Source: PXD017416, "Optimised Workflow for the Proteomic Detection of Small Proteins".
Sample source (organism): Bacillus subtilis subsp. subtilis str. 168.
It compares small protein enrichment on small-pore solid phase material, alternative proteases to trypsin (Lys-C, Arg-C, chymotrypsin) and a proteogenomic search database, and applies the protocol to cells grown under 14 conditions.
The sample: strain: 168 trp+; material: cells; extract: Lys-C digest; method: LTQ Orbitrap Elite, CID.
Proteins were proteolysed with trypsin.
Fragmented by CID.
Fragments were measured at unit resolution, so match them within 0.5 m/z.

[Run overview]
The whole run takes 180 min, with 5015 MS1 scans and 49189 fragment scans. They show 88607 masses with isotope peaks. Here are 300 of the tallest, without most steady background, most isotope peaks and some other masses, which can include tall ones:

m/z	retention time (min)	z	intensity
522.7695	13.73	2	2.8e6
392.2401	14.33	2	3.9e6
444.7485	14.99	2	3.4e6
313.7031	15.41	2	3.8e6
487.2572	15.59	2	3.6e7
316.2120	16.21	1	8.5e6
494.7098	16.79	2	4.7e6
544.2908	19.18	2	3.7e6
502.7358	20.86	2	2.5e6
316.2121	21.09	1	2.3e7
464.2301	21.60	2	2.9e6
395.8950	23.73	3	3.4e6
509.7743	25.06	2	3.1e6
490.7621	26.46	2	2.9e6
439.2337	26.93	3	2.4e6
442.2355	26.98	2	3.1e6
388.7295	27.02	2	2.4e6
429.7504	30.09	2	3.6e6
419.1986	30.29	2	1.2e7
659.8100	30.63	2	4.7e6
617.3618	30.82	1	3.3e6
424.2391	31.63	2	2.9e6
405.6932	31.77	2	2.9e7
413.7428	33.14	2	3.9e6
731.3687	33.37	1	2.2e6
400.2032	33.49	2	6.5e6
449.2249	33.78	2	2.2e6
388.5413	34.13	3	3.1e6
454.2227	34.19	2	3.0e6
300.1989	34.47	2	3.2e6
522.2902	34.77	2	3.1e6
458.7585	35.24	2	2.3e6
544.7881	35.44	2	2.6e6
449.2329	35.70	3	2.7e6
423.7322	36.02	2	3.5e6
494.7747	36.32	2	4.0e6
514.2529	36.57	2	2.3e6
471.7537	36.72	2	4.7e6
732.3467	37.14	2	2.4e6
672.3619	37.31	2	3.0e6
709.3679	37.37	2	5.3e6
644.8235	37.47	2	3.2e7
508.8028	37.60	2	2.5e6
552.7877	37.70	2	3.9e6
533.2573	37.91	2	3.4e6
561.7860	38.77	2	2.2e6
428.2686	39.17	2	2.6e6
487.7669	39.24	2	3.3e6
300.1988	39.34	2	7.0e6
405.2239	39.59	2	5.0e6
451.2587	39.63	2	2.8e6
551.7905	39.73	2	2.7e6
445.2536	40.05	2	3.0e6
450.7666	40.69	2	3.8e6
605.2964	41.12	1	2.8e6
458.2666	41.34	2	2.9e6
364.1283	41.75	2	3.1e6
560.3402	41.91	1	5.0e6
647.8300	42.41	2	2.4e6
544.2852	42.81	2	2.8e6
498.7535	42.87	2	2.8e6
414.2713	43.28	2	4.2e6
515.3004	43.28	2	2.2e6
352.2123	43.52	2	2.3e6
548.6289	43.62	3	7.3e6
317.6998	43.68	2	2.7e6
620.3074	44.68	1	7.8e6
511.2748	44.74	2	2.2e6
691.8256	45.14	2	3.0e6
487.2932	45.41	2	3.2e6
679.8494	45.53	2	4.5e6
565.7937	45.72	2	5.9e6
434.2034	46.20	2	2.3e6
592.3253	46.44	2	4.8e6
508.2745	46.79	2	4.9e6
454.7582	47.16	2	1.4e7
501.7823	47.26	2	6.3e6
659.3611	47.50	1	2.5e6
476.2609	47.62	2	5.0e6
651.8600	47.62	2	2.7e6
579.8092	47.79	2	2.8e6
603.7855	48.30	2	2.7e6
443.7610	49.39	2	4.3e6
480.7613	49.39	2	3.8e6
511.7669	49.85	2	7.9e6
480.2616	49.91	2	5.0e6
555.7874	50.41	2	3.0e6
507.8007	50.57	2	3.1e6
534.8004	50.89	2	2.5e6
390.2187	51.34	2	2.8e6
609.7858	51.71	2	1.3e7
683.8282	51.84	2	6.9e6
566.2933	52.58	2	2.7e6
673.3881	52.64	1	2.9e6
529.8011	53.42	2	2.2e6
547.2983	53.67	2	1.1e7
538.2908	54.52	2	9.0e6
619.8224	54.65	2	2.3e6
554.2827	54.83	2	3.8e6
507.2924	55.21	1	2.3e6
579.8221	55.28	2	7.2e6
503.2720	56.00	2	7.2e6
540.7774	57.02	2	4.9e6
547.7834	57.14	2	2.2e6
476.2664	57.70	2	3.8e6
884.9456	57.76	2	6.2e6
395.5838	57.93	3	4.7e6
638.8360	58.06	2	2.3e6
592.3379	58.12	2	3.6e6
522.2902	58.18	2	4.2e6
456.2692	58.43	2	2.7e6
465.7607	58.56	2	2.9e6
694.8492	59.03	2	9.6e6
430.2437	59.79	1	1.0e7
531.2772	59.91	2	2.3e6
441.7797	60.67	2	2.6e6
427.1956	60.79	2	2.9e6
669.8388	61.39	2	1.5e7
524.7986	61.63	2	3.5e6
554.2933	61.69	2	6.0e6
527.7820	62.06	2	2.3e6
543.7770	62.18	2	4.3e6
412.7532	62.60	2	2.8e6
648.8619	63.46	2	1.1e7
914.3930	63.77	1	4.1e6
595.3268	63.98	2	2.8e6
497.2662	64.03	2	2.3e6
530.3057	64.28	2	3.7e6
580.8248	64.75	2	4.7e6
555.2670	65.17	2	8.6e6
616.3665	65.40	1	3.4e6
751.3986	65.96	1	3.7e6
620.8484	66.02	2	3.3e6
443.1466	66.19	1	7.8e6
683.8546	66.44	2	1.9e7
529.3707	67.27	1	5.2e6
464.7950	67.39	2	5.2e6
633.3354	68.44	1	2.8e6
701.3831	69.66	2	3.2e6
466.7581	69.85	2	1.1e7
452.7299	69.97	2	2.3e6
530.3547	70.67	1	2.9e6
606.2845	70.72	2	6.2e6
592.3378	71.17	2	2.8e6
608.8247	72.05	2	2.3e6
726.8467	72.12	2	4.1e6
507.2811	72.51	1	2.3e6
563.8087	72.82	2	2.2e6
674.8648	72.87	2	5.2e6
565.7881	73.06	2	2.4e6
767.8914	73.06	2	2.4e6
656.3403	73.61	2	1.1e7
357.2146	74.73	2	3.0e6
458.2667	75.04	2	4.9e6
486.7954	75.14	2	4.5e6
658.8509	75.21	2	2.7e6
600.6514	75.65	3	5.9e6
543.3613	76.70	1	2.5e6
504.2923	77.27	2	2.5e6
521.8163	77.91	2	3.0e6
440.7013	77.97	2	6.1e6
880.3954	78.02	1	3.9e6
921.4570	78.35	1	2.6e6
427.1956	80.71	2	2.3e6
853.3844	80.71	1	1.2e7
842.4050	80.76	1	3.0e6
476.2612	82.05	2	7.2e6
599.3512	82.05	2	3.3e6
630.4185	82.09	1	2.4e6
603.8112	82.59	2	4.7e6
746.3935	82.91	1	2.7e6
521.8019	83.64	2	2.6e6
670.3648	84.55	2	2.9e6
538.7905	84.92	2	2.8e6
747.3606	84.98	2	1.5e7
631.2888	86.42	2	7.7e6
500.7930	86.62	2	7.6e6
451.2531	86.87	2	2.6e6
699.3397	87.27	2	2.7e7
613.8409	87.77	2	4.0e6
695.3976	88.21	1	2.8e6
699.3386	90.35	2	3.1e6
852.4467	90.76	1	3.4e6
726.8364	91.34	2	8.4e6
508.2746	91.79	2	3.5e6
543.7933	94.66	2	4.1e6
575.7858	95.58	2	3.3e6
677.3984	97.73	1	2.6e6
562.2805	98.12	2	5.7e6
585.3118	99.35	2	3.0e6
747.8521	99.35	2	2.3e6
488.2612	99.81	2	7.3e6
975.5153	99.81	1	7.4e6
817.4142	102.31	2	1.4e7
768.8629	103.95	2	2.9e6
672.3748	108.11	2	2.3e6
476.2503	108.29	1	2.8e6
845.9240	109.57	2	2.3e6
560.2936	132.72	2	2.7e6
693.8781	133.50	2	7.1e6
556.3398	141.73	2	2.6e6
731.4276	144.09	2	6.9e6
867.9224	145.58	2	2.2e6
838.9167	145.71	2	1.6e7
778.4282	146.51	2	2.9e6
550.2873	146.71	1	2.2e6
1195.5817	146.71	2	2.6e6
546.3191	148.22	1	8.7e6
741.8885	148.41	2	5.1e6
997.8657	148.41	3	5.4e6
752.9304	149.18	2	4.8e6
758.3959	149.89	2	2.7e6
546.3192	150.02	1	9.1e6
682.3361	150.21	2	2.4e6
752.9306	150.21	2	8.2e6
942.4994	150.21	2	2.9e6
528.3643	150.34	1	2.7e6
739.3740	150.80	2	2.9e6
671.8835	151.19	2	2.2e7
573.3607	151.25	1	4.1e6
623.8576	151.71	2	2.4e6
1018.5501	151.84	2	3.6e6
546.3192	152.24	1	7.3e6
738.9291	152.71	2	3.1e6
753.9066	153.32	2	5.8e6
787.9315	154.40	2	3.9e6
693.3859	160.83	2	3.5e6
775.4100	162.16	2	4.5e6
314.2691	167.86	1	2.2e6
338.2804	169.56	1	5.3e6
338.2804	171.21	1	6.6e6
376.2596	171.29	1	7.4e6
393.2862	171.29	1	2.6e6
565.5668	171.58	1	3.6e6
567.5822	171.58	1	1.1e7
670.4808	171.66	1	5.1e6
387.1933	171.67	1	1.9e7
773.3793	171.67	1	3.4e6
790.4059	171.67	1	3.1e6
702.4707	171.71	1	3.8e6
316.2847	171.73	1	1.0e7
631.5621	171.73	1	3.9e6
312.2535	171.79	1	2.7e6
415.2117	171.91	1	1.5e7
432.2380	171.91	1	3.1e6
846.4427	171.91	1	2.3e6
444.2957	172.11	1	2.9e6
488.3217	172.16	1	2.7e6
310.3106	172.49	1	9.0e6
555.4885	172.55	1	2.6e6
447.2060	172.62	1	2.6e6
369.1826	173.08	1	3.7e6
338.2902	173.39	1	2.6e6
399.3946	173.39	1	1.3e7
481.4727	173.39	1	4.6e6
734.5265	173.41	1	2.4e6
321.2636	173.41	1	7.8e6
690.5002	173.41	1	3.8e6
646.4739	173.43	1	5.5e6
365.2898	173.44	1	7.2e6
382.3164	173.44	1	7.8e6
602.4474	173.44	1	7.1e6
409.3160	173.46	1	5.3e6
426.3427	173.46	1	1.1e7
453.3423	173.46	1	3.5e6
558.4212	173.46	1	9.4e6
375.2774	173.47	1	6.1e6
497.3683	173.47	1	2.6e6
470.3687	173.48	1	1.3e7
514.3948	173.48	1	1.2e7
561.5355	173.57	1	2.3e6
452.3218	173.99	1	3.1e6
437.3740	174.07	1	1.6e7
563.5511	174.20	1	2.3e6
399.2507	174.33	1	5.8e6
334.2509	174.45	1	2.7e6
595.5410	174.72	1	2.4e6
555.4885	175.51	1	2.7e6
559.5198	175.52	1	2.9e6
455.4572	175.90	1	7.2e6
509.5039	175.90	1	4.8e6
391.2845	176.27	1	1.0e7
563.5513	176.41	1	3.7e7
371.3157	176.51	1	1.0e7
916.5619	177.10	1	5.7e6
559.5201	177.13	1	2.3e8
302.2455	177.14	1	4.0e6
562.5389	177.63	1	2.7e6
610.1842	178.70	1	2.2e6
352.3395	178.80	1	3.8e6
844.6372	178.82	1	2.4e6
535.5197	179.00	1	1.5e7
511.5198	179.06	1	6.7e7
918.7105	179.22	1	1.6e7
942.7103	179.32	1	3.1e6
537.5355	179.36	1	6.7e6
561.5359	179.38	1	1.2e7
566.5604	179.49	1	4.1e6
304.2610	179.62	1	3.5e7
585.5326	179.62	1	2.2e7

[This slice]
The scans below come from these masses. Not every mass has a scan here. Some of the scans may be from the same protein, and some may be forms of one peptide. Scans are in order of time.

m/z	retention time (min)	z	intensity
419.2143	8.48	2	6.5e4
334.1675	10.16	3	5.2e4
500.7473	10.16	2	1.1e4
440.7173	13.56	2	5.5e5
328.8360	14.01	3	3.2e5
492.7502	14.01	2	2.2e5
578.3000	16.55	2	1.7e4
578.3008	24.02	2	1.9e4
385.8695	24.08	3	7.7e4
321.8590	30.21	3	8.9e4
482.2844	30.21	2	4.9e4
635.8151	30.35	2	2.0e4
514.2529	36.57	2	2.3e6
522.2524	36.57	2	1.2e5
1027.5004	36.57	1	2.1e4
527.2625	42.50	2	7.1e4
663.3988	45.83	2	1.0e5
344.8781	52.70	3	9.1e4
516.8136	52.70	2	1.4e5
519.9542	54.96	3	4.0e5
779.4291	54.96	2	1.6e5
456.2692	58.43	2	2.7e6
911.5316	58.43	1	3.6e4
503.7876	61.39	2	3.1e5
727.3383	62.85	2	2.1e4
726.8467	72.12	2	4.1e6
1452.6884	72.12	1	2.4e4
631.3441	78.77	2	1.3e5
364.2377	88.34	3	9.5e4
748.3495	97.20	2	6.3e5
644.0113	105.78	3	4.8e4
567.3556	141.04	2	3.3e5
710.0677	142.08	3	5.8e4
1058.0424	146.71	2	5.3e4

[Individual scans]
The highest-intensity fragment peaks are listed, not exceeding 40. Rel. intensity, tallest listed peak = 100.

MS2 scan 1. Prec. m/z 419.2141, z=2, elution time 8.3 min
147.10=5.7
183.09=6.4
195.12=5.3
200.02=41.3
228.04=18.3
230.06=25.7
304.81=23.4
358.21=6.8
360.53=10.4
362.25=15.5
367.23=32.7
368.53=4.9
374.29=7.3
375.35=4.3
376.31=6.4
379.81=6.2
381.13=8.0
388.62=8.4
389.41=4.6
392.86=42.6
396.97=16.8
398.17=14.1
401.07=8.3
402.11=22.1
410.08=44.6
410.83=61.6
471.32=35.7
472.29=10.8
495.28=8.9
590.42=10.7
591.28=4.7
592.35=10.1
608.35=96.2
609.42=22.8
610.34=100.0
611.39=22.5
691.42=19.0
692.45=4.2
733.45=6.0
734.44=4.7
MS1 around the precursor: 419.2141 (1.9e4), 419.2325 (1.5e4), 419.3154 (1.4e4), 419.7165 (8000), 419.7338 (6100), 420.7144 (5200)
Best candidate: NIDNPHK 98%
Protein: Glyceraldehyde-3-phosphate dehydrogenase 2 (gapB, O34425)
Ions assigned: {"y1": 147.10, "a2": 200.02, "b2": 228.04, "y6(2+)": 362.25, "y3": 381.13, "precursor-18(2+)": 410.08, "y4": 495.28, "y5-18": 592.35, "y5": 610.34, "y5 isotope": 611.39, "b6": 691.42, "b6 isotope": 692.45}

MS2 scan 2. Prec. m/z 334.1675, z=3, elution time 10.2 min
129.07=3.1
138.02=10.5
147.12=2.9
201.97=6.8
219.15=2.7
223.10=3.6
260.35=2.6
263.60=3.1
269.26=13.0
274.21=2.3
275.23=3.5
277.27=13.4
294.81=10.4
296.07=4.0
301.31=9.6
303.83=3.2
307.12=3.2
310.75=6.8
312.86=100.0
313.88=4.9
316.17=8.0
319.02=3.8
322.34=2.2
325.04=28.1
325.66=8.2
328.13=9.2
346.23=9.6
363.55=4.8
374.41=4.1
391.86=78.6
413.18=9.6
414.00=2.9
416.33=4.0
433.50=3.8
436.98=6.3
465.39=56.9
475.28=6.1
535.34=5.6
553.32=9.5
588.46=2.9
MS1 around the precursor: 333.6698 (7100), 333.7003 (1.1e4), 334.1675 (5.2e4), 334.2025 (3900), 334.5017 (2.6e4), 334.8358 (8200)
Best candidate: AM[+15.9949]GHIEAGAK 99%
Protein: Glyceraldehyde-3-phosphate dehydrogenase 2 (gapB, O34425)
Ions assigned: {"y3(2+)": 138.02, "y1": 147.12, "b2": 219.15, "b5(2+)": 263.60, "y3": 275.23, "y6(2+)": 294.81, "b6(2+) or y4-18": 328.13, "y4": 346.23, "y8(2+)": 391.86, "b4": 413.18, "b4 isotope": 414.00, "y9(2+)": 465.39, "y5": 475.28, "y6": 588.46}

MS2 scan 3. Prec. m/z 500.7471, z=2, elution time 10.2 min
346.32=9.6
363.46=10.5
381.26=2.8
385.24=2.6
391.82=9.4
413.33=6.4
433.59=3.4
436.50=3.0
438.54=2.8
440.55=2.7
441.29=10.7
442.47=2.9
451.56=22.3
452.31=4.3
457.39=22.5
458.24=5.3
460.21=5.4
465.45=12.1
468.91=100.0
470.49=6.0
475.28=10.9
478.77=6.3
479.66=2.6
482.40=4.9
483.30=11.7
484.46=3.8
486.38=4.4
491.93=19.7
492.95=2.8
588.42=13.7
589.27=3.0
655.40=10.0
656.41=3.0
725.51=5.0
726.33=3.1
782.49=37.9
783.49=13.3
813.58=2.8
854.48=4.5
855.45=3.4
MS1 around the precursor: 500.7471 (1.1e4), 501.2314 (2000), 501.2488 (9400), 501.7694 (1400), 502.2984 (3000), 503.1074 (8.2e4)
Same neutral mass as scan 2, in a different charge state and at about the same time. Shared peaks include scan 2's b4, y4, y5, y6, y8(2+) and y9(2+).
Best candidate: AM[+15.9949]GHIEAGAK 99%
Protein: Glyceraldehyde-3-phosphate dehydrogenase 2 (gapB, O34425)
Ions assigned: {"y4": 346.32, "y7(2+)": 363.46, "a4": 385.24, "y8(2+)": 391.82, "b4": 413.33, "y5-18": 457.39, "y9(2+)": 465.45, "y5": 475.28, "precursor-18(2+)": 491.93, "y6": 588.42, "y6 isotope": 589.27, "b6": 655.40, "b6 isotope": 656.41, "y7": 725.51, "y8": 782.49, "b8": 783.49, "b9": 854.48}

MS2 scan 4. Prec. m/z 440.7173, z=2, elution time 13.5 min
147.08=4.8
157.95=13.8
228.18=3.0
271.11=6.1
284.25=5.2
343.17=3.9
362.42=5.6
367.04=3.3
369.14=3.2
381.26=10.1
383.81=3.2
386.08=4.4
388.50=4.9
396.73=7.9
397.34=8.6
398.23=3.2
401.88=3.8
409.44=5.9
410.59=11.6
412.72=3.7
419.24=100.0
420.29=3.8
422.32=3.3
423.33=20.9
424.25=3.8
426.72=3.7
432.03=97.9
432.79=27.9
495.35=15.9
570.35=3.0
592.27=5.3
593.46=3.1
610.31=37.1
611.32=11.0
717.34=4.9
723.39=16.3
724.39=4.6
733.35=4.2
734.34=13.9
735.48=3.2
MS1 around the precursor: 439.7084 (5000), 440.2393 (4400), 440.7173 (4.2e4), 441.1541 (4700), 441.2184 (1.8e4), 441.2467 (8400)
Compared with scan 1, the neutral mass is about 43.01 Da heavier. Recurring here: scan 1's y1, y3, y4 and y5. Moved by the same mass: scan 1's b2 to 271.11, b6 to 734.34.
Best candidate: [+43.0058]-NIDNPHK 80%
Protein: Glyceraldehyde-3-phosphate dehydrogenase 2 (gapB, O34425), if the peptide is right
Ions assigned: {"y1": 147.08, "b1": 157.95, "b2": 271.11, "y2": 284.25, "b3-17": 369.14, "y3": 381.26, "b3": 386.08, "precursor-18(2+)": 432.03, "y4": 495.35, "y5-18": 592.27, "y5": 610.31, "y5 isotope": 611.32, "b6-17": 717.34, "y6": 723.39, "y6 isotope": 724.39, "b6": 734.34, "b6 isotope": 735.48}

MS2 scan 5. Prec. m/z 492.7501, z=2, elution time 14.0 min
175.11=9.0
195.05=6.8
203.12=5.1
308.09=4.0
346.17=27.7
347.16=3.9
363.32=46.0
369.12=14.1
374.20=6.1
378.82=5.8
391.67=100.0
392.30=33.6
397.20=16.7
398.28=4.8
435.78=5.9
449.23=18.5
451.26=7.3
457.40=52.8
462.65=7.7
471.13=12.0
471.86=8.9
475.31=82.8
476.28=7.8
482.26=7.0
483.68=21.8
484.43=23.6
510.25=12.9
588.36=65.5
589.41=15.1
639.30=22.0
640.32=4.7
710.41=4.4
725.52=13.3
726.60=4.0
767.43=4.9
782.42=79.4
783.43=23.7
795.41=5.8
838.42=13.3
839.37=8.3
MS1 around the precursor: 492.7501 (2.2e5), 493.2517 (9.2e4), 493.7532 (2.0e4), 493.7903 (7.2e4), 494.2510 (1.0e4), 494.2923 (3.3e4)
Compared with scan 3, the neutral mass is about 15.99 Da lighter. Shared peaks include scan 3's y4, y5, y6, y7, y7(2+), y8 and y8(2+). Moved by the same mass, divided by the ion's charge: scan 3's b4 to 397.20, b6 to 639.30, b8 to 767.43, b9 to 838.42, y9(2+) to 457.40.
Best candidate: AMGHIEAGAK 99%
Protein: Glyceraldehyde-3-phosphate dehydrogenase 2 (gapB, O34425)
Ions assigned: {"a2": 175.11, "b2": 203.12, "y4": 346.17, "y7(2+)": 363.32, "a4": 369.12, "y8(2+)": 391.67, "b4": 397.20, "b4 isotope": 398.28, "y9(2+)": 457.40, "y5": 475.31, "y5 isotope": 476.28, "a5": 482.26, "precursor-18(2+)": 483.68, "b5": 510.25, "y6": 588.36, "y6 isotope": 589.41, "b6": 639.30, "b6 isotope": 640.32, "b7": 710.41, "y7": 725.52, "y7 isotope": 726.60, "b8": 767.43, "y8": 782.42, "y8 isotope": 783.43, "b9": 838.42, "b9 isotope": 839.37}

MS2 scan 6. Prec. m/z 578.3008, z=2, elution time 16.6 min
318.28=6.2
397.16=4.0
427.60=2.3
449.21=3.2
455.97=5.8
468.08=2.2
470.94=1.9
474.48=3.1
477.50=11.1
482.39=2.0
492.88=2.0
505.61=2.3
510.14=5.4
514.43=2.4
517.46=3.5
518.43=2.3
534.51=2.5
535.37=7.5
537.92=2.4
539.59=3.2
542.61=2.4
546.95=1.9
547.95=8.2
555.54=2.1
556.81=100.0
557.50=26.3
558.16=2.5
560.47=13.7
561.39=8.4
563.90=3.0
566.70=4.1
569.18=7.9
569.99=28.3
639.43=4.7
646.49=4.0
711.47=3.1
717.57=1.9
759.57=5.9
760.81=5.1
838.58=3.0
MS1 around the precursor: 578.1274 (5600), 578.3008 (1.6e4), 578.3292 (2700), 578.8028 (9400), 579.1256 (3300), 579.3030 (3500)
Compared with scan 5, the neutral mass is about 171.10 Da heavier. Recurring here: that scan's b6 and b9. Moved by the same mass, divided by the ion's charge: that scan's y4 to 517.46 (y5 here), y5 to 646.49 (y6 here), y6 to 759.57 (y7 here), y8(2+) to 477.50 (y9(2+) here).
Best candidate: AMGHIEAGAK[+43.0058]K 80%; else AMGHIEAGAKK[+43.0058] 10%
Too few site-determining ions to place the modification firmly.
Protein: Glyceraldehyde-3-phosphate dehydrogenase 2 (gapB, O34425)
Ions assigned (first sequence): {"y2": 318.28, "y9(2+)": 477.50, "y5": 517.46, "b6": 639.43, "y6": 646.49, "y7": 759.57, "b9": 838.58}

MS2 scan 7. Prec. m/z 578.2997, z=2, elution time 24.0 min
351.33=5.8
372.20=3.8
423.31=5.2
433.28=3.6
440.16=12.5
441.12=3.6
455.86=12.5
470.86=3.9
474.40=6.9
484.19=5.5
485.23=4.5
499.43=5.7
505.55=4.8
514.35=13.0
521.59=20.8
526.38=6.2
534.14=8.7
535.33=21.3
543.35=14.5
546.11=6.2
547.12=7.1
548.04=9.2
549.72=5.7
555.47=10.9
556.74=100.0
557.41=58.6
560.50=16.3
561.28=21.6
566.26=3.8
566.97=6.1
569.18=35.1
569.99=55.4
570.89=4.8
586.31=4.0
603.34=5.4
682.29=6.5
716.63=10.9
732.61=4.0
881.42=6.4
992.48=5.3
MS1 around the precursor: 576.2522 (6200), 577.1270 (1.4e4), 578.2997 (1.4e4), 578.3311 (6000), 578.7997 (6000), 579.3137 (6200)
Best candidate: [+43.0058]-AMGHIEAGAKK 85%
Protein: Glyceraldehyde-3-phosphate dehydrogenase 2 (gapB, O34425)
Ions assigned: {"b4": 440.16, "b4 isotope": 441.12, "y9(2+)": 455.86, "y5": 474.40, "y10(2+)": 521.59, "b5-18": 535.33, "precursor-18(2+)": 569.18, "y6-17": 586.31, "y6": 603.34, "b6": 682.29, "y7": 716.63, "b9": 881.42, "b10-17": 992.48}

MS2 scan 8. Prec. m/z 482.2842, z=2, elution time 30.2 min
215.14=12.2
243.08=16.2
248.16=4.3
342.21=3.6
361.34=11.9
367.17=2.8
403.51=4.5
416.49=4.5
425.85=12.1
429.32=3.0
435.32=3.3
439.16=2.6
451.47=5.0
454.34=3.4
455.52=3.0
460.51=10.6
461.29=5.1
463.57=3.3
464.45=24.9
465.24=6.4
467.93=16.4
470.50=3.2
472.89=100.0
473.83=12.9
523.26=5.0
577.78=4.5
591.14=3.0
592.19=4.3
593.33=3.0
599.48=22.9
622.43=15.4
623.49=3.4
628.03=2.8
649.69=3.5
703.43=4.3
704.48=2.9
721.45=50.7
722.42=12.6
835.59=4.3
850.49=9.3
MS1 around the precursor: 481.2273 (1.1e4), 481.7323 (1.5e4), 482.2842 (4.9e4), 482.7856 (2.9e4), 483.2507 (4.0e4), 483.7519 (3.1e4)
Best candidate: IEVVRYGK 99%
Protein: Large ribosomal subunit protein bL19 (rplS, O31742)
Ions assigned: {"a2": 215.14, "b2": 243.08, "b3": 342.21, "y6(2+)": 361.34, "y3": 367.17, "y7(2+)": 425.85, "precursor-18(2+)": 472.89, "y4": 523.26, "y5": 622.43, "y5 isotope": 623.49, "y6-18": 703.43, "y6": 721.45, "y6 isotope": 722.42, "y7": 850.49}

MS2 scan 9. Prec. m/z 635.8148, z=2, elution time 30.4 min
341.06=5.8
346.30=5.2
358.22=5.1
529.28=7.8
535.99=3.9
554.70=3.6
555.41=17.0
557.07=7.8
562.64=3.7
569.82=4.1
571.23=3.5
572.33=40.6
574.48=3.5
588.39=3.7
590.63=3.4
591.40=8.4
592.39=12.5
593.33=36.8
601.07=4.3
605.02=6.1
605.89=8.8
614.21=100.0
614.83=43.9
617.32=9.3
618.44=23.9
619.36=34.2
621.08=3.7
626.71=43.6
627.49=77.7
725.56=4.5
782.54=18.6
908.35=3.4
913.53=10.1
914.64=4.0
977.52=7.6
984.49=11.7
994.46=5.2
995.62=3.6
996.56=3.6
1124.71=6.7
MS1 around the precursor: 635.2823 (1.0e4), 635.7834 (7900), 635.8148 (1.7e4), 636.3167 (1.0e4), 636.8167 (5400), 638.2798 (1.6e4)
Compared with scan 5, the neutral mass is about 286.13 Da heavier. Shared peaks include that scan's y4, y6, y7 and y8. Shifted by that mass: that scan's b7 to 996.56 (b9 here), b9 to 1124.71 (b11 here).
Best candidate: [+43.0058]-DKAMGHIEAGAK 60%; else DK[+43.0058]AMGHIEAGAK 10%
Too few site-determining ions to place the modification firmly.
Protein: Glyceraldehyde-3-phosphate dehydrogenase 2 (gapB, O34425), if the peptide is right
Ions assigned (first sequence): {"y4": 346.30, "b3": 358.22, "b5-17": 529.28, "y11(2+)": 557.07, "y6": 588.39, "precursor-18(2+)": 626.71, "y7": 725.56, "y8": 782.54, "y9": 913.53, "y9 isotope": 914.64, "y10": 984.49, "b9": 996.56, "b11": 1124.71}

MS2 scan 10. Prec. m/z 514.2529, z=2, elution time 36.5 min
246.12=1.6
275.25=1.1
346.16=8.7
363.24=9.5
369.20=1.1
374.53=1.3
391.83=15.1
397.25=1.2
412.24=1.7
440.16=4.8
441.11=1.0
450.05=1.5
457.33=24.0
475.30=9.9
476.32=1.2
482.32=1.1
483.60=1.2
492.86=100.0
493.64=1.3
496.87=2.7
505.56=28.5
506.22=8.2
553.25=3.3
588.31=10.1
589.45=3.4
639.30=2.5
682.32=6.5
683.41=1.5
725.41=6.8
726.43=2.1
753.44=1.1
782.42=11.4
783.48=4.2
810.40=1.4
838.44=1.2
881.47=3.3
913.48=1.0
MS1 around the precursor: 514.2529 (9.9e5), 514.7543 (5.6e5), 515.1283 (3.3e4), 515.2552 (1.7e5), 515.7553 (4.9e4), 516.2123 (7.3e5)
Relative to scan 5, the neutral mass is about 43.01 Da heavier. The peaks in common include that scan's y4, y5, y6, y7, y7(2+), y8 and y8(2+). Shifted by that mass: that scan's b4 to 440.16, b5 to 553.25, b6 to 682.32, b8 to 810.40, b9 to 881.47.
Best candidate: [+43.0058]-AMGHIEAGAK 85%
Protein: Glyceraldehyde-3-phosphate dehydrogenase 2 (gapB, O34425)
Ions assigned: {"y4": 346.16, "y7(2+)": 363.24, "y8(2+)": 391.83, "b4": 440.16, "b4 isotope": 441.11, "y9(2+) or y5-18": 457.33, "y5": 475.30, "y5 isotope": 476.32, "precursor-18(2+)": 505.56, "precursor-17(2+)": 506.22, "b5": 553.25, "y6": 588.31, "y6 isotope": 589.45, "b6": 682.32, "b6 isotope": 683.41, "y7": 725.41, "y7 isotope": 726.43, "y8": 782.42, "y8 isotope": 783.48, "b8": 810.40, "b9": 881.47}

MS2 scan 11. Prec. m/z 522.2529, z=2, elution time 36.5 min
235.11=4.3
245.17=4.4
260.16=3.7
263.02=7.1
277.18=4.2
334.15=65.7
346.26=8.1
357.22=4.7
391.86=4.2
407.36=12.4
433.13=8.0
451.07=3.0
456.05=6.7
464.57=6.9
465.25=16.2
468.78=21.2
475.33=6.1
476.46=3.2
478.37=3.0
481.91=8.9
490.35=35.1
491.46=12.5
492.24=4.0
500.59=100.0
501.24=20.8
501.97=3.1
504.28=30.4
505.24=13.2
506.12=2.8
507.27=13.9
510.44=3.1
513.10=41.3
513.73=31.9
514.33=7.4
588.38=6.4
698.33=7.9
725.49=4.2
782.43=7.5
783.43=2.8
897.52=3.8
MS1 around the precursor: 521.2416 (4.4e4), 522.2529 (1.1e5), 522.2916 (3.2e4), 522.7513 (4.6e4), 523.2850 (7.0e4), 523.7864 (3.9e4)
Relative to scan 10, this peptide measures about 16.00 Da heavier. Recurring here: that scan's y4, y5, y6, y7, y8 and y8(2+). Shifted by that mass: that scan's b6 to 698.33, b9 to 897.52.
Best candidate: [+43.0058]-AM[+15.9949]GHIEAGAK 80%
Protein: Glyceraldehyde-3-phosphate dehydrogenase 2 (gapB, O34425), if the peptide is right
Ions assigned: {"y4": 346.26, "y8(2+)": 391.86, "y9(2+)": 465.25, "y5": 475.33, "precursor-18(2+)": 513.10, "y6": 588.38, "b6": 698.33, "y7": 725.49, "y8": 782.43, "y8 isotope": 783.43, "b9": 897.52}

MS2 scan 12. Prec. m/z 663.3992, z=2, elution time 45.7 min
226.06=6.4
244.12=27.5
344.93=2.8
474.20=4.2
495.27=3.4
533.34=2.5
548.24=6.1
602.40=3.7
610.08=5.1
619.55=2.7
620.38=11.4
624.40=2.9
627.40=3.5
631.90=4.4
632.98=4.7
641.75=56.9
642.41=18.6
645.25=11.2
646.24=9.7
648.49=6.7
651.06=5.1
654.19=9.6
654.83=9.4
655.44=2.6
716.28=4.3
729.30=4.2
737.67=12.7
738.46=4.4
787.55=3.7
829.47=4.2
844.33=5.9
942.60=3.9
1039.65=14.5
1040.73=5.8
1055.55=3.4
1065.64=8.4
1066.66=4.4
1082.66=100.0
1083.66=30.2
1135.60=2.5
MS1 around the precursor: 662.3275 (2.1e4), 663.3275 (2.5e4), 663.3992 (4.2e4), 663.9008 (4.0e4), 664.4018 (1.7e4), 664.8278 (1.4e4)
Best candidate: K[+43.0058]VLLLNSRDPK 70%; else [+43.0058]-KVLLLNSRDPK 20%
Too few site-determining ions to place the modification firmly.
Protein: Glyceraldehyde-3-phosphate dehydrogenase 2 (gapB, O34425)
Ions assigned (first sequence): {"y2-18": 226.06, "y2": 244.12, "y5": 602.40, "precursor-18(2+)": 654.19, "y6": 716.28, "y7": 829.47, "y8": 942.60, "y9": 1055.55, "b9-17": 1065.64, "b9-17 isotope": 1066.66, "b9": 1082.66, "b9 isotope": 1083.66}

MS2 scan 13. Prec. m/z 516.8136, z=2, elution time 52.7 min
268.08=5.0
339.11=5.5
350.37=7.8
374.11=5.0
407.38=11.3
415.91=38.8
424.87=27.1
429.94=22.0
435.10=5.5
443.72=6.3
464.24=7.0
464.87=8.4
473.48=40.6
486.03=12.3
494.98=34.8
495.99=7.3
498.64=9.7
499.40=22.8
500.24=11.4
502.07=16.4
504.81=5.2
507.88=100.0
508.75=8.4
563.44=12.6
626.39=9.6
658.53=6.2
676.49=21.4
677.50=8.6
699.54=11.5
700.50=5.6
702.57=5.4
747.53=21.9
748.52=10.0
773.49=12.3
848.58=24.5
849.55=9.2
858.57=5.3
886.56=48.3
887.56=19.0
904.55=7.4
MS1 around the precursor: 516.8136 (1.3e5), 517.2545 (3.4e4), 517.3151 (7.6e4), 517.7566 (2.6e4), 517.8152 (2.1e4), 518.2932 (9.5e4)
Best candidate: SPTALRFLK 99%
Protein: 1,4-dihydroxy-2-naphthoyl-CoA synthase (menB, P23966)
Ions assigned: {"b3-18": 268.08, "b4-18": 339.11, "y3": 407.38, "y7-18(2+)": 415.91, "y7(2+)": 424.87, "y8(2+)": 473.48, "precursor-18(2+)": 507.88, "y4": 563.44, "b6": 626.39, "y5-18": 658.53, "y5": 676.49, "y5 isotope": 677.50, "y6": 747.53, "y6 isotope": 748.52, "b7": 773.49, "y7": 848.58, "y7 isotope": 849.55, "a8": 858.57, "b8": 886.56, "b8 isotope": 887.56}

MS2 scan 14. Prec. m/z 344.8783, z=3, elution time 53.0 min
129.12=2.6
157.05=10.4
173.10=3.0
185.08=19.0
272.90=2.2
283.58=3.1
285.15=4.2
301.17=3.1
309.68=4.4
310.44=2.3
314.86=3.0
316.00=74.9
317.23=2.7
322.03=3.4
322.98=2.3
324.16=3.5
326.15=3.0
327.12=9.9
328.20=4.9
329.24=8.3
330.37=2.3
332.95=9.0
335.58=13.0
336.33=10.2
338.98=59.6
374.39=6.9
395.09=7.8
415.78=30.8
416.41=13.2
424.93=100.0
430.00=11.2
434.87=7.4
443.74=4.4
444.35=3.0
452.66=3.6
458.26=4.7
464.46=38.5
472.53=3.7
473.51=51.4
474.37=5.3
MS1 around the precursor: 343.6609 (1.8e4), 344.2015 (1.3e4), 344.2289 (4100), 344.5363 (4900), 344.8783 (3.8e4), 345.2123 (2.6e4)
Best candidate: SPTALRFLK 98%
Protein: 1,4-dihydroxy-2-naphthoyl-CoA synthase (menB, P23966)
Ions assigned: {"a2": 157.05, "b2": 185.08, "y8(3+)": 316.00, "y6(2+)": 374.39, "y7(2+)": 424.93, "y8(2+)": 473.51}

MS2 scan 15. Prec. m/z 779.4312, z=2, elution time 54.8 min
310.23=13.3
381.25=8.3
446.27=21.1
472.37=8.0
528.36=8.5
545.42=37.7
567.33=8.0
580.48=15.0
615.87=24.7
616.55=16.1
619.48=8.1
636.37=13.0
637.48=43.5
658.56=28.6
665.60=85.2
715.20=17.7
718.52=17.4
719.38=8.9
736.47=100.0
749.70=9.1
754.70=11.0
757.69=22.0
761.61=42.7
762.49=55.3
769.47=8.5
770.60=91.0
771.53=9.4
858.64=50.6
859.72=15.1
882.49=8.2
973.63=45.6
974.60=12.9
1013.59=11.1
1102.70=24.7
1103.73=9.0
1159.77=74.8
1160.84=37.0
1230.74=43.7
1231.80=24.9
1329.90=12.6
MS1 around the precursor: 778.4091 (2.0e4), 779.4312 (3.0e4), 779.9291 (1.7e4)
Best candidate: EVVAGEDSLIVNGKK 99%
Protein: Glyceraldehyde-3-phosphate dehydrogenase 2 (gapB, O34425)
Ions assigned: {"b3-18": 310.23, "b4-18": 381.25, "y4": 446.27, "y5-17": 528.36, "y5": 545.42, "b6-18": 567.33, "y11(2+)": 580.48, "y12(2+)": 615.87, "y6": 658.56, "y13(2+)": 665.60, "y14(2+)": 715.20, "b8-18": 769.47, "precursor-18(2+)": 770.60, "y8": 858.64, "y8 isotope": 859.72, "b9-18": 882.49, "y9": 973.63, "y9 isotope": 974.60, "b10": 1013.59, "y10": 1102.70, "y10 isotope": 1103.73, "y11": 1159.77, "y11 isotope": 1160.84, "y12": 1230.74, "y12 isotope": 1231.80, "y13": 1329.90}

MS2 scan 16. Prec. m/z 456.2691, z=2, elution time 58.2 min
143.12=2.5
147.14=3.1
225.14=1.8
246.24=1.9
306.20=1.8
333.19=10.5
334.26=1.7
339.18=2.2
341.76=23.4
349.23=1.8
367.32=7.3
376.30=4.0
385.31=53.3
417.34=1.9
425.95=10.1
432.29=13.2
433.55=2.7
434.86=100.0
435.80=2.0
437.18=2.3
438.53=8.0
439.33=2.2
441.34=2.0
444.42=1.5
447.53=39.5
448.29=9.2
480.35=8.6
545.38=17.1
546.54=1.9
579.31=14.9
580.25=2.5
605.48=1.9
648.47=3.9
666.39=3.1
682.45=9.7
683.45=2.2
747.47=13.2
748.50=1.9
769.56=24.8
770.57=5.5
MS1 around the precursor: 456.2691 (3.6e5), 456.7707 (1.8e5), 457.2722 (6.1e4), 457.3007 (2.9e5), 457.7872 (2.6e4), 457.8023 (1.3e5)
Best candidate: [+43.0058]-VSHLVSVK 85%
Protein: Large ribosomal subunit protein uL30 (rpmD, P19947)
Ions assigned: {"b1": 143.12, "y1": 147.14, "y2": 246.24, "y3": 333.19, "a3": 339.18, "y6(2+)": 341.76, "b3-18": 349.23, "b3": 367.32, "y7-18(2+)": 376.30, "y7(2+)": 385.31, "y4": 432.29, "precursor-18(2+)": 447.53, "b4": 480.35, "y5": 545.38, "y5 isotope": 546.54, "b5": 579.31, "b5 isotope": 580.25, "b6-18": 648.47, "b6": 666.39, "y6": 682.45, "y6 isotope": 683.45, "b7-18": 747.47, "b7-18 isotope": 748.50, "y7": 769.56, "y7 isotope": 770.57}

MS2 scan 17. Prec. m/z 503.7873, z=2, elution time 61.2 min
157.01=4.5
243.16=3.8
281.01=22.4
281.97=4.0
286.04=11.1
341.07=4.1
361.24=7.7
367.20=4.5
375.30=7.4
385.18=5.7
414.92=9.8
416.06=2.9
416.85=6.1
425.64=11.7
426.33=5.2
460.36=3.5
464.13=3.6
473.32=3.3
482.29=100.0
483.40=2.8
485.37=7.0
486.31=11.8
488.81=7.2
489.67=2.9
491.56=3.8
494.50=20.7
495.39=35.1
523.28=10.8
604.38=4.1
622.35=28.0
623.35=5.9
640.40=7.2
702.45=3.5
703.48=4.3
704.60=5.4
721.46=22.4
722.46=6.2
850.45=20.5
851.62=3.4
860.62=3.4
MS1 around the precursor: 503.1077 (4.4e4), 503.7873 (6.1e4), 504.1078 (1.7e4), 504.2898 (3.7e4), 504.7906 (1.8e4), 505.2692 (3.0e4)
Compared with scan 8, the neutral mass is about 43.01 Da heavier. Shared peaks include scan 8's y4, y5, y6, y6(2+), y7 and y7(2+). Shifted by that mass: that scan's b2 to 286.04, b3 to 385.18.
Best candidate: [+43.0058]-IEVVRYGK 85%
Protein: Large ribosomal subunit protein bL19 (rplS, O31742)
Ions assigned: {"b1": 157.01, "b2": 286.04, "y6(2+)": 361.24, "b3": 385.18, "y7(2+)": 425.64, "precursor-18(2+)": 494.50, "y4": 523.28, "y5-18": 604.38, "y5": 622.35, "b5": 640.40, "y6": 721.46, "y6 isotope": 722.46, "y7": 850.45, "y7 isotope": 851.62}

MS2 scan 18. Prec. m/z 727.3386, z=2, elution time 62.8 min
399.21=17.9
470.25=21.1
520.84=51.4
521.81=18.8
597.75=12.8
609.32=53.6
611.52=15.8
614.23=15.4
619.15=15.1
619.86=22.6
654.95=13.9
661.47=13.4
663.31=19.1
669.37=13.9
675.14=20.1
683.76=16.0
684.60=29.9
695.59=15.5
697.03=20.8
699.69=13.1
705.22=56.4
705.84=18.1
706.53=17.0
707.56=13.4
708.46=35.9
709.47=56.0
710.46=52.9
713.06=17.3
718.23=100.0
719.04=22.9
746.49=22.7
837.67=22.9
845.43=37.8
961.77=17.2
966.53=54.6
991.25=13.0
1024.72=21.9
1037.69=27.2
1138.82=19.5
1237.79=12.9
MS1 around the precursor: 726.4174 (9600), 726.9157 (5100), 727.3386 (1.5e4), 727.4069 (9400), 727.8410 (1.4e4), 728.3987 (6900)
Best candidate: TDVTAEEVN[+0.9840]EAFK 90%
Protein: Glyceraldehyde-3-phosphate dehydrogenase 2 (gapB, O34425)
Ions assigned: {"b4-18": 399.21, "b5-18": 470.25, "y5": 609.32, "y6": 708.46, "precursor-18(2+)": 718.23, "b7": 746.49, "y7": 837.67, "b8": 845.43, "y8": 966.53, "y9": 1037.69, "y10": 1138.82, "y11": 1237.79}

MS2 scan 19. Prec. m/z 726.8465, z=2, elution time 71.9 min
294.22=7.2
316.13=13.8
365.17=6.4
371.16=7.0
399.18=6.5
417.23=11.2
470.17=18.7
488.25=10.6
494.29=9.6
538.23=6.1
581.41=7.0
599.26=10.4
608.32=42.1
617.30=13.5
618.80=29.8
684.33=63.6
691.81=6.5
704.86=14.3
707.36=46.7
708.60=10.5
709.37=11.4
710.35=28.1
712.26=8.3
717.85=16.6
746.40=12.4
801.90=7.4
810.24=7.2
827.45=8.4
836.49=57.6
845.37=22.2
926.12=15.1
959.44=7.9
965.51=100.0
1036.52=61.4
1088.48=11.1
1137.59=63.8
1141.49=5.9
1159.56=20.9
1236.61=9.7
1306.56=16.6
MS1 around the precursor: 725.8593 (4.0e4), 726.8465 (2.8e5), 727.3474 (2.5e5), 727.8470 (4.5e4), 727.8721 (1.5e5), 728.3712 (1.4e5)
Best candidate: TDVTAEEVNEAFK 99%
Protein: Glyceraldehyde-3-phosphate dehydrogenase 2 (gapB, O34425)
Ions assigned: {"y2": 294.22, "b3": 316.13, "y3": 365.17, "b4-18": 399.18, "b4": 417.23, "b5-18": 470.17, "b5": 488.25, "y4": 494.29, "b6-18": 599.26, "y5": 608.32, "b6": 617.30, "y11(2+)": 618.80, "y6": 707.36, "precursor-18(2+)": 717.85, "b7": 746.40, "b8-18": 827.45, "y7": 836.49, "b8": 845.37, "b9": 959.44, "y8": 965.51, "y9": 1036.52, "b10": 1088.48, "y10": 1137.59, "b11-18": 1141.49, "b11": 1159.56, "y11": 1236.61, "b12": 1306.56}

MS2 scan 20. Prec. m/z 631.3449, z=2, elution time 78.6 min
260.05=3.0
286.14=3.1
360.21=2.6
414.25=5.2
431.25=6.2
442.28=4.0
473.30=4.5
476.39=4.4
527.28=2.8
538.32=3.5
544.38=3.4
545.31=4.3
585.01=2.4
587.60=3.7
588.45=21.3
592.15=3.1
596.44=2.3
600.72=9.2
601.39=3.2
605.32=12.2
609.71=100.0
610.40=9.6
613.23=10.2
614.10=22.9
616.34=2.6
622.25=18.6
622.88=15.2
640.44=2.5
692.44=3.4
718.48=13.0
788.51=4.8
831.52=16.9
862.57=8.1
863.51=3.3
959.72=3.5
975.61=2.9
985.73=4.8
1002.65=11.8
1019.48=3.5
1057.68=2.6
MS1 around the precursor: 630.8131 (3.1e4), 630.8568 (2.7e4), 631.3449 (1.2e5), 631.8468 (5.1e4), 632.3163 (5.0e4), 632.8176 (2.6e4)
Best candidate: MQK[+43.0058]LIEDITK 85%; else [+43.0058]-MQKLIEDITK 5%
Too few site-determining ions to place the modification firmly.
Protein: Large ribosomal subunit protein bL19 (rplS, O31742)
Ions assigned (first sequence): {"b2": 260.05, "b3-17": 414.25, "b3": 431.25, "y4": 476.39, "b4-17": 527.28, "b4": 544.38, "y5": 605.32, "precursor-18(2+)": 622.25, "b5-17": 640.44, "y6": 718.48, "y7": 831.52, "y8": 1002.65}

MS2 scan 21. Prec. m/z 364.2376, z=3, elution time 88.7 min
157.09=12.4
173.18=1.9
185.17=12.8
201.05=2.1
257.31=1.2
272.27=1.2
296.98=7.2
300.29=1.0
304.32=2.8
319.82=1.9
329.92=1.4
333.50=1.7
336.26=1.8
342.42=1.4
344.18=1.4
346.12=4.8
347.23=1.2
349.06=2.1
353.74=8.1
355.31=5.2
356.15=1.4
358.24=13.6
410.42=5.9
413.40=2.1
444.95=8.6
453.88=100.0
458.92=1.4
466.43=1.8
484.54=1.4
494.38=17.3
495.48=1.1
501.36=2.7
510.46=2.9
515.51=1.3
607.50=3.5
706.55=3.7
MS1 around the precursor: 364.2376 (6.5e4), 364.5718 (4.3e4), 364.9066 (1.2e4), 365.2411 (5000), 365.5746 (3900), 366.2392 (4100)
Best candidate: ALSLVLPHLK 99%
Protein: Glyceraldehyde-3-phosphate dehydrogenase 2 (gapB, O34425)
Ions assigned: {"a2": 157.09, "b2": 185.17, "y5(2+)": 304.32, "y6(2+)": 353.74, "precursor-18(3+)": 358.24, "y7(2+)": 410.42, "y8-18(2+)": 444.95, "y8(2+)": 453.88, "y4": 494.38, "y4 isotope": 495.48, "y9-18(2+)": 501.36, "y9(2+)": 510.46, "y5": 607.50, "y6": 706.55}

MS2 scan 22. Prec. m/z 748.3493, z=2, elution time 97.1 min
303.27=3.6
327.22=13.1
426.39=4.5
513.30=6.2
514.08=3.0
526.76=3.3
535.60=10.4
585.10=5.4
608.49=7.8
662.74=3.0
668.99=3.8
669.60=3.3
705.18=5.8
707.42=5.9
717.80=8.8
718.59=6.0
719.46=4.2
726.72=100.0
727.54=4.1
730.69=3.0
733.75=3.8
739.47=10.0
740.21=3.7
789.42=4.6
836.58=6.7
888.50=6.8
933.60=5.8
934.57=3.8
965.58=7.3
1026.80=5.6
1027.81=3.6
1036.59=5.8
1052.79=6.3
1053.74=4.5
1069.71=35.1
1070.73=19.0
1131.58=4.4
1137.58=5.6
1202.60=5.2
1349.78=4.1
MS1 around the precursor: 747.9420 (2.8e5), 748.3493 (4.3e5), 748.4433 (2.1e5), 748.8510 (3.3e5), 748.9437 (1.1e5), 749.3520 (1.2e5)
Against scan 19, this peptide measures about 43.01 Da heavier. Shared peaks include that scan's y5, y6, y7, y8, y9 and y10. Moved by the same mass: that scan's b7 to 789.42, b8 to 888.50, b10 to 1131.58, b11 to 1202.60, b12 to 1349.78.
Best candidate: [+43.0058]-TDVTAEEVNEAFK 85%
Protein: Glyceraldehyde-3-phosphate dehydrogenase 2 (gapB, O34425)
Ions assigned: {"b5-18": 513.30, "y5": 608.49, "y6": 707.42, "precursor-18(2+)": 739.47, "b7": 789.42, "y7": 836.58, "b8": 888.50, "y8": 965.58, "y9": 1036.59, "b10": 1131.58, "y10": 1137.58, "b11": 1202.60, "b12": 1349.78}

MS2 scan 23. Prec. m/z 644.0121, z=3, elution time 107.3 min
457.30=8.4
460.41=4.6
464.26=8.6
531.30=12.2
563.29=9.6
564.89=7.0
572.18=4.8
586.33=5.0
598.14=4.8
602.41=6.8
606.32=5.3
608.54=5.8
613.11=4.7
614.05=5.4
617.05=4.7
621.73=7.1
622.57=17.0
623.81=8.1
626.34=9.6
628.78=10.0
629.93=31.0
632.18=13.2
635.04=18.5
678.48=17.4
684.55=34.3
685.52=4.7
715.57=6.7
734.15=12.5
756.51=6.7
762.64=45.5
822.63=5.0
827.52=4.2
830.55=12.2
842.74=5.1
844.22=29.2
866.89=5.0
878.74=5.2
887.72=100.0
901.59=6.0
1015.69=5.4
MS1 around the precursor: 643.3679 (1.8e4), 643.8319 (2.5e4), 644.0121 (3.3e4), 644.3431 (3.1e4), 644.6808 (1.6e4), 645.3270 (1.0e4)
Best candidate: [+43.0058]-ISYGVGVERTFPVHTPK 35%
Protein: Large ribosomal subunit protein bL19 (rplS, O31742), if the peptide is right
Ions assigned: {"b6-18": 602.41, "y10(2+)": 606.32, "y6": 678.48, "y12(2+)": 684.55, "y13(2+)": 734.15, "y14(2+)": 762.64, "y15(2+) or b15(2+)": 844.22, "y16(2+)": 887.72}

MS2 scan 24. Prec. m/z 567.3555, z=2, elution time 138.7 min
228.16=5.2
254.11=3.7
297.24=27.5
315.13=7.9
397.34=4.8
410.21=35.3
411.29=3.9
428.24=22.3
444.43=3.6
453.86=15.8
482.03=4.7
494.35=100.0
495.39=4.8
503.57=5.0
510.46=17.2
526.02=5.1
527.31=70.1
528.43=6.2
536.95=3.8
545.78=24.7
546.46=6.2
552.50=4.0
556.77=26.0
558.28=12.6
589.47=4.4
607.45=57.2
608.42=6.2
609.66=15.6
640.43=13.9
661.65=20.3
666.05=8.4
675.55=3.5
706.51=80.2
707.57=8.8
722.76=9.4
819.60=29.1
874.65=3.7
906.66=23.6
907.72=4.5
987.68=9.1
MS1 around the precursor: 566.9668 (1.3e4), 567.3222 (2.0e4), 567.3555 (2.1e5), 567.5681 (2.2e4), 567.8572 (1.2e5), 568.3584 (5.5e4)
Against scan 21, the neutral mass is about 43.01 Da heavier. Recurring here: that scan's y4, y5, y6, y8(2+) and y9(2+). Moved by the same mass: that scan's b2 to 228.16.
Best candidate: [+43.0058]-ALSLVLPHLK 90%
Protein: Glyceraldehyde-3-phosphate dehydrogenase 2 (gapB, O34425)
Ions assigned: {"b2": 228.16, "b3-18": 297.24, "b3": 315.13, "y3": 397.34, "b4-18 or y7(2+)": 410.21, "b4": 428.24, "y8(2+)": 453.86, "y4": 494.35, "y4 isotope": 495.39, "y9(2+)": 510.46, "b5": 527.31, "b5 isotope": 528.43, "precursor-18(2+)": 558.28, "y5-18": 589.47, "y5": 607.45, "y5 isotope": 608.42, "b6": 640.43, "y6": 706.51, "y6 isotope": 707.57, "y7": 819.60, "b8": 874.65, "y8": 906.66, "y8 isotope": 907.72, "b9": 987.68}

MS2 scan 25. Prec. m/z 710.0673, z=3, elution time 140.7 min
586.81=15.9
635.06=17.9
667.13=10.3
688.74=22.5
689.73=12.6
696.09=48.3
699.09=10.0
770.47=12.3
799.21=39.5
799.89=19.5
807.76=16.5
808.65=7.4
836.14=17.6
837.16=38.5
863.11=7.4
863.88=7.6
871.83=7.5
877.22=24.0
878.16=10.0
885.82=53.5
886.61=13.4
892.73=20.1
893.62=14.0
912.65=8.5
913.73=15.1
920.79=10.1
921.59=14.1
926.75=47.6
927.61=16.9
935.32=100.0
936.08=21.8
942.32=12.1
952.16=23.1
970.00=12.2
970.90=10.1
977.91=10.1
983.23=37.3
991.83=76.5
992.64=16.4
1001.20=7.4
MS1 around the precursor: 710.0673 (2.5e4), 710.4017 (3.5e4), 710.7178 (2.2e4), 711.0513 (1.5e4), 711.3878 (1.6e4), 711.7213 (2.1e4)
Best candidate: no reliable match

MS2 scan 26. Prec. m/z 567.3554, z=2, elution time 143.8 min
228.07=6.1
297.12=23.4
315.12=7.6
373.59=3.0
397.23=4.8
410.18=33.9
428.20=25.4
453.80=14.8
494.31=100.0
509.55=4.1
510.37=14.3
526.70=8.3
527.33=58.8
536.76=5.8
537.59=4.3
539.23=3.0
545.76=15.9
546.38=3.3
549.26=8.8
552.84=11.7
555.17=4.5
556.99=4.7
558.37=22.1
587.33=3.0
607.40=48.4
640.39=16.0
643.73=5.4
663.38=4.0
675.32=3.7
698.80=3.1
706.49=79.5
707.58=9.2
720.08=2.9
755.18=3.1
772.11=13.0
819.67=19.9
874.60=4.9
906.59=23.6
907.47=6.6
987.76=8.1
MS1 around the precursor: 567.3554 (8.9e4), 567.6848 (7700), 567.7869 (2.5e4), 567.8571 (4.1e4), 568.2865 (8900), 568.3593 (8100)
The same precursor as scan 24, but 5 min later. Shared peaks include scan 24's y3, y4, y5, y6, y7, y8, y8(2+) and y9(2+).
Best candidate: [+43.0058]-ALSLVLPHLK 90%
Protein: Glyceraldehyde-3-phosphate dehydrogenase 2 (gapB, O34425)
Ions assigned: {"b2": 228.07, "b3-18": 297.12, "b3": 315.12, "y3": 397.23, "y7(2+) or b4-18": 410.18, "b4": 428.20, "y8(2+)": 453.80, "y4": 494.31, "y9(2+)": 510.37, "b5": 527.33, "precursor-18(2+)": 558.37, "y5": 607.40, "b6": 640.39, "y6": 706.49, "y6 isotope": 707.58, "y7": 819.67, "b8": 874.60, "y8": 906.59, "y8 isotope": 907.47}

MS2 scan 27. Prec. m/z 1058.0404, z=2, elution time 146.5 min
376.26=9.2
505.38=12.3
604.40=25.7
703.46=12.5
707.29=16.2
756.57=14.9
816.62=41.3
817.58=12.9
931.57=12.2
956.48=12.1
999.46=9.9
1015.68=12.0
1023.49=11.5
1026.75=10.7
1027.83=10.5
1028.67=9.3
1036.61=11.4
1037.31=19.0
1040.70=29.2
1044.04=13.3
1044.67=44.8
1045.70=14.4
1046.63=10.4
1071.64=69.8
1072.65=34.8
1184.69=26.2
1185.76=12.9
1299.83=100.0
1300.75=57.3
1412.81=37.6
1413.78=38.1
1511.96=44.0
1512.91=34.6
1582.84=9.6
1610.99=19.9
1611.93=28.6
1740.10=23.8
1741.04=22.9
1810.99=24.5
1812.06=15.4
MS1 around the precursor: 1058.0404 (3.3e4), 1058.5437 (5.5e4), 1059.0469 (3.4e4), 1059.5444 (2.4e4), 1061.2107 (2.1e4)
Best candidate: [-17.0265]-QLPWREYDIDIVVEATGK 99%
Protein: Glyceraldehyde-3-phosphate dehydrogenase 2 (gapB, O34425)
Ions assigned: {"y4": 376.26, "y5": 505.38, "y6": 604.40, "y7": 703.46, "b12(2+)": 756.57, "y8": 816.62, "y8 isotope": 817.58, "y9": 931.57, "b7": 956.48, "y10-18": 1026.75, "y10": 1044.67, "y10 isotope": 1045.70, "b8": 1071.64, "b8 isotope": 1072.65, "b9": 1184.69, "b9 isotope": 1185.76, "b10": 1299.83, "b10 isotope": 1300.75, "b11": 1412.81, "b11 isotope": 1413.78, "b12": 1511.96, "b12 isotope": 1512.91, "b13": 1610.99, "b14": 1740.10, "b14 isotope": 1741.04, "b15": 1810.99, "b15 isotope": 1812.06}

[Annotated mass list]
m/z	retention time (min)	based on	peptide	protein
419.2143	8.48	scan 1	NIDNPHK	gapB
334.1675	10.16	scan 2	AM[+15.9949]GHIEAGAK	gapB
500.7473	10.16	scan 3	AM[+15.9949]GHIEAGAK	gapB
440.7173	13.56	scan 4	[+43.0058]-NIDNPHK (uncertain)	gapB, if the peptide is right
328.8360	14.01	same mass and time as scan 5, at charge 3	AMGHIEAGAK	gapB
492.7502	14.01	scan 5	AMGHIEAGAK	gapB
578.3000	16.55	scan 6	AMGHIEAGAK[+43.0058]K (site uncertain)	gapB
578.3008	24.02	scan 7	[+43.0058]-AMGHIEAGAKK	gapB
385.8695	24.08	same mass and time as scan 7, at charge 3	[+43.0058]-AMGHIEAGAKK	gapB
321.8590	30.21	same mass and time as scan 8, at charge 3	IEVVRYGK	rplS
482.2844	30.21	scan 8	IEVVRYGK	rplS
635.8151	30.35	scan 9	[+43.0058]-DKAMGHIEAGAK (uncertain)	gapB, if the peptide is right
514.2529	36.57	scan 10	[+43.0058]-AMGHIEAGAK	gapB
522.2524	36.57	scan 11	[+43.0058]-AM[+15.9949]GHIEAGAK (uncertain)	gapB, if the peptide is right
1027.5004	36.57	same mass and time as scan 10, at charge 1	[+43.0058]-AMGHIEAGAK	gapB
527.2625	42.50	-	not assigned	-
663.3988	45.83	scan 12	K[+43.0058]VLLLNSRDPK (site uncertain)	gapB
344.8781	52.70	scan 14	SPTALRFLK	menB
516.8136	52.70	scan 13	SPTALRFLK	menB
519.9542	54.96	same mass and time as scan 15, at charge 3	EVVAGEDSLIVNGKK	gapB
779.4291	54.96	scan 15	EVVAGEDSLIVNGKK	gapB
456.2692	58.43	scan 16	[+43.0058]-VSHLVSVK	rpmD
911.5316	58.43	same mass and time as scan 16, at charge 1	[+43.0058]-VSHLVSVK	rpmD
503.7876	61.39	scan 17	[+43.0058]-IEVVRYGK	rplS
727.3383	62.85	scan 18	TDVTAEEVN[+0.9840]EAFK	gapB
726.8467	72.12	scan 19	TDVTAEEVNEAFK	gapB
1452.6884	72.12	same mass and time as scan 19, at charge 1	TDVTAEEVNEAFK	gapB
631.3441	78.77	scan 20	MQK[+43.0058]LIEDITK (site uncertain)	rplS
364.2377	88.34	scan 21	ALSLVLPHLK	gapB
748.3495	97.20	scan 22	[+43.0058]-TDVTAEEVNEAFK	gapB
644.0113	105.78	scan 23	[+43.0058]-ISYGVGVERTFPVHTPK (only a guess)	rplS, if the peptide is right
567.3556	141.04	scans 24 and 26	[+43.0058]-ALSLVLPHLK	gapB
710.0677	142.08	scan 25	not assigned	-
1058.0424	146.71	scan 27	[-17.0265]-QLPWREYDIDIVVEATGK	gapB

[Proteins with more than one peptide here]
- Scans 1, 2, 3, 5, 6, 7, 10, 12, 15, 18, 19, 21, 22, 24, 26 and 27: 8 peptides of Glyceraldehyde-3-phosphate dehydrogenase 2 (gapB, O34425). These scans cover residues 57-99, 106-116, 187-193, 215-224 and 250-262 of its 340 residues. Scans 4, 9 and 11 may belong here too.
- Scans 8, 17 and 20: 2 peptides of Large ribosomal subunit protein bL19 (rplS, O31742). These scans cover residues 1-10 and 84-91 of its 115 residues. Scan 23 may belong here too.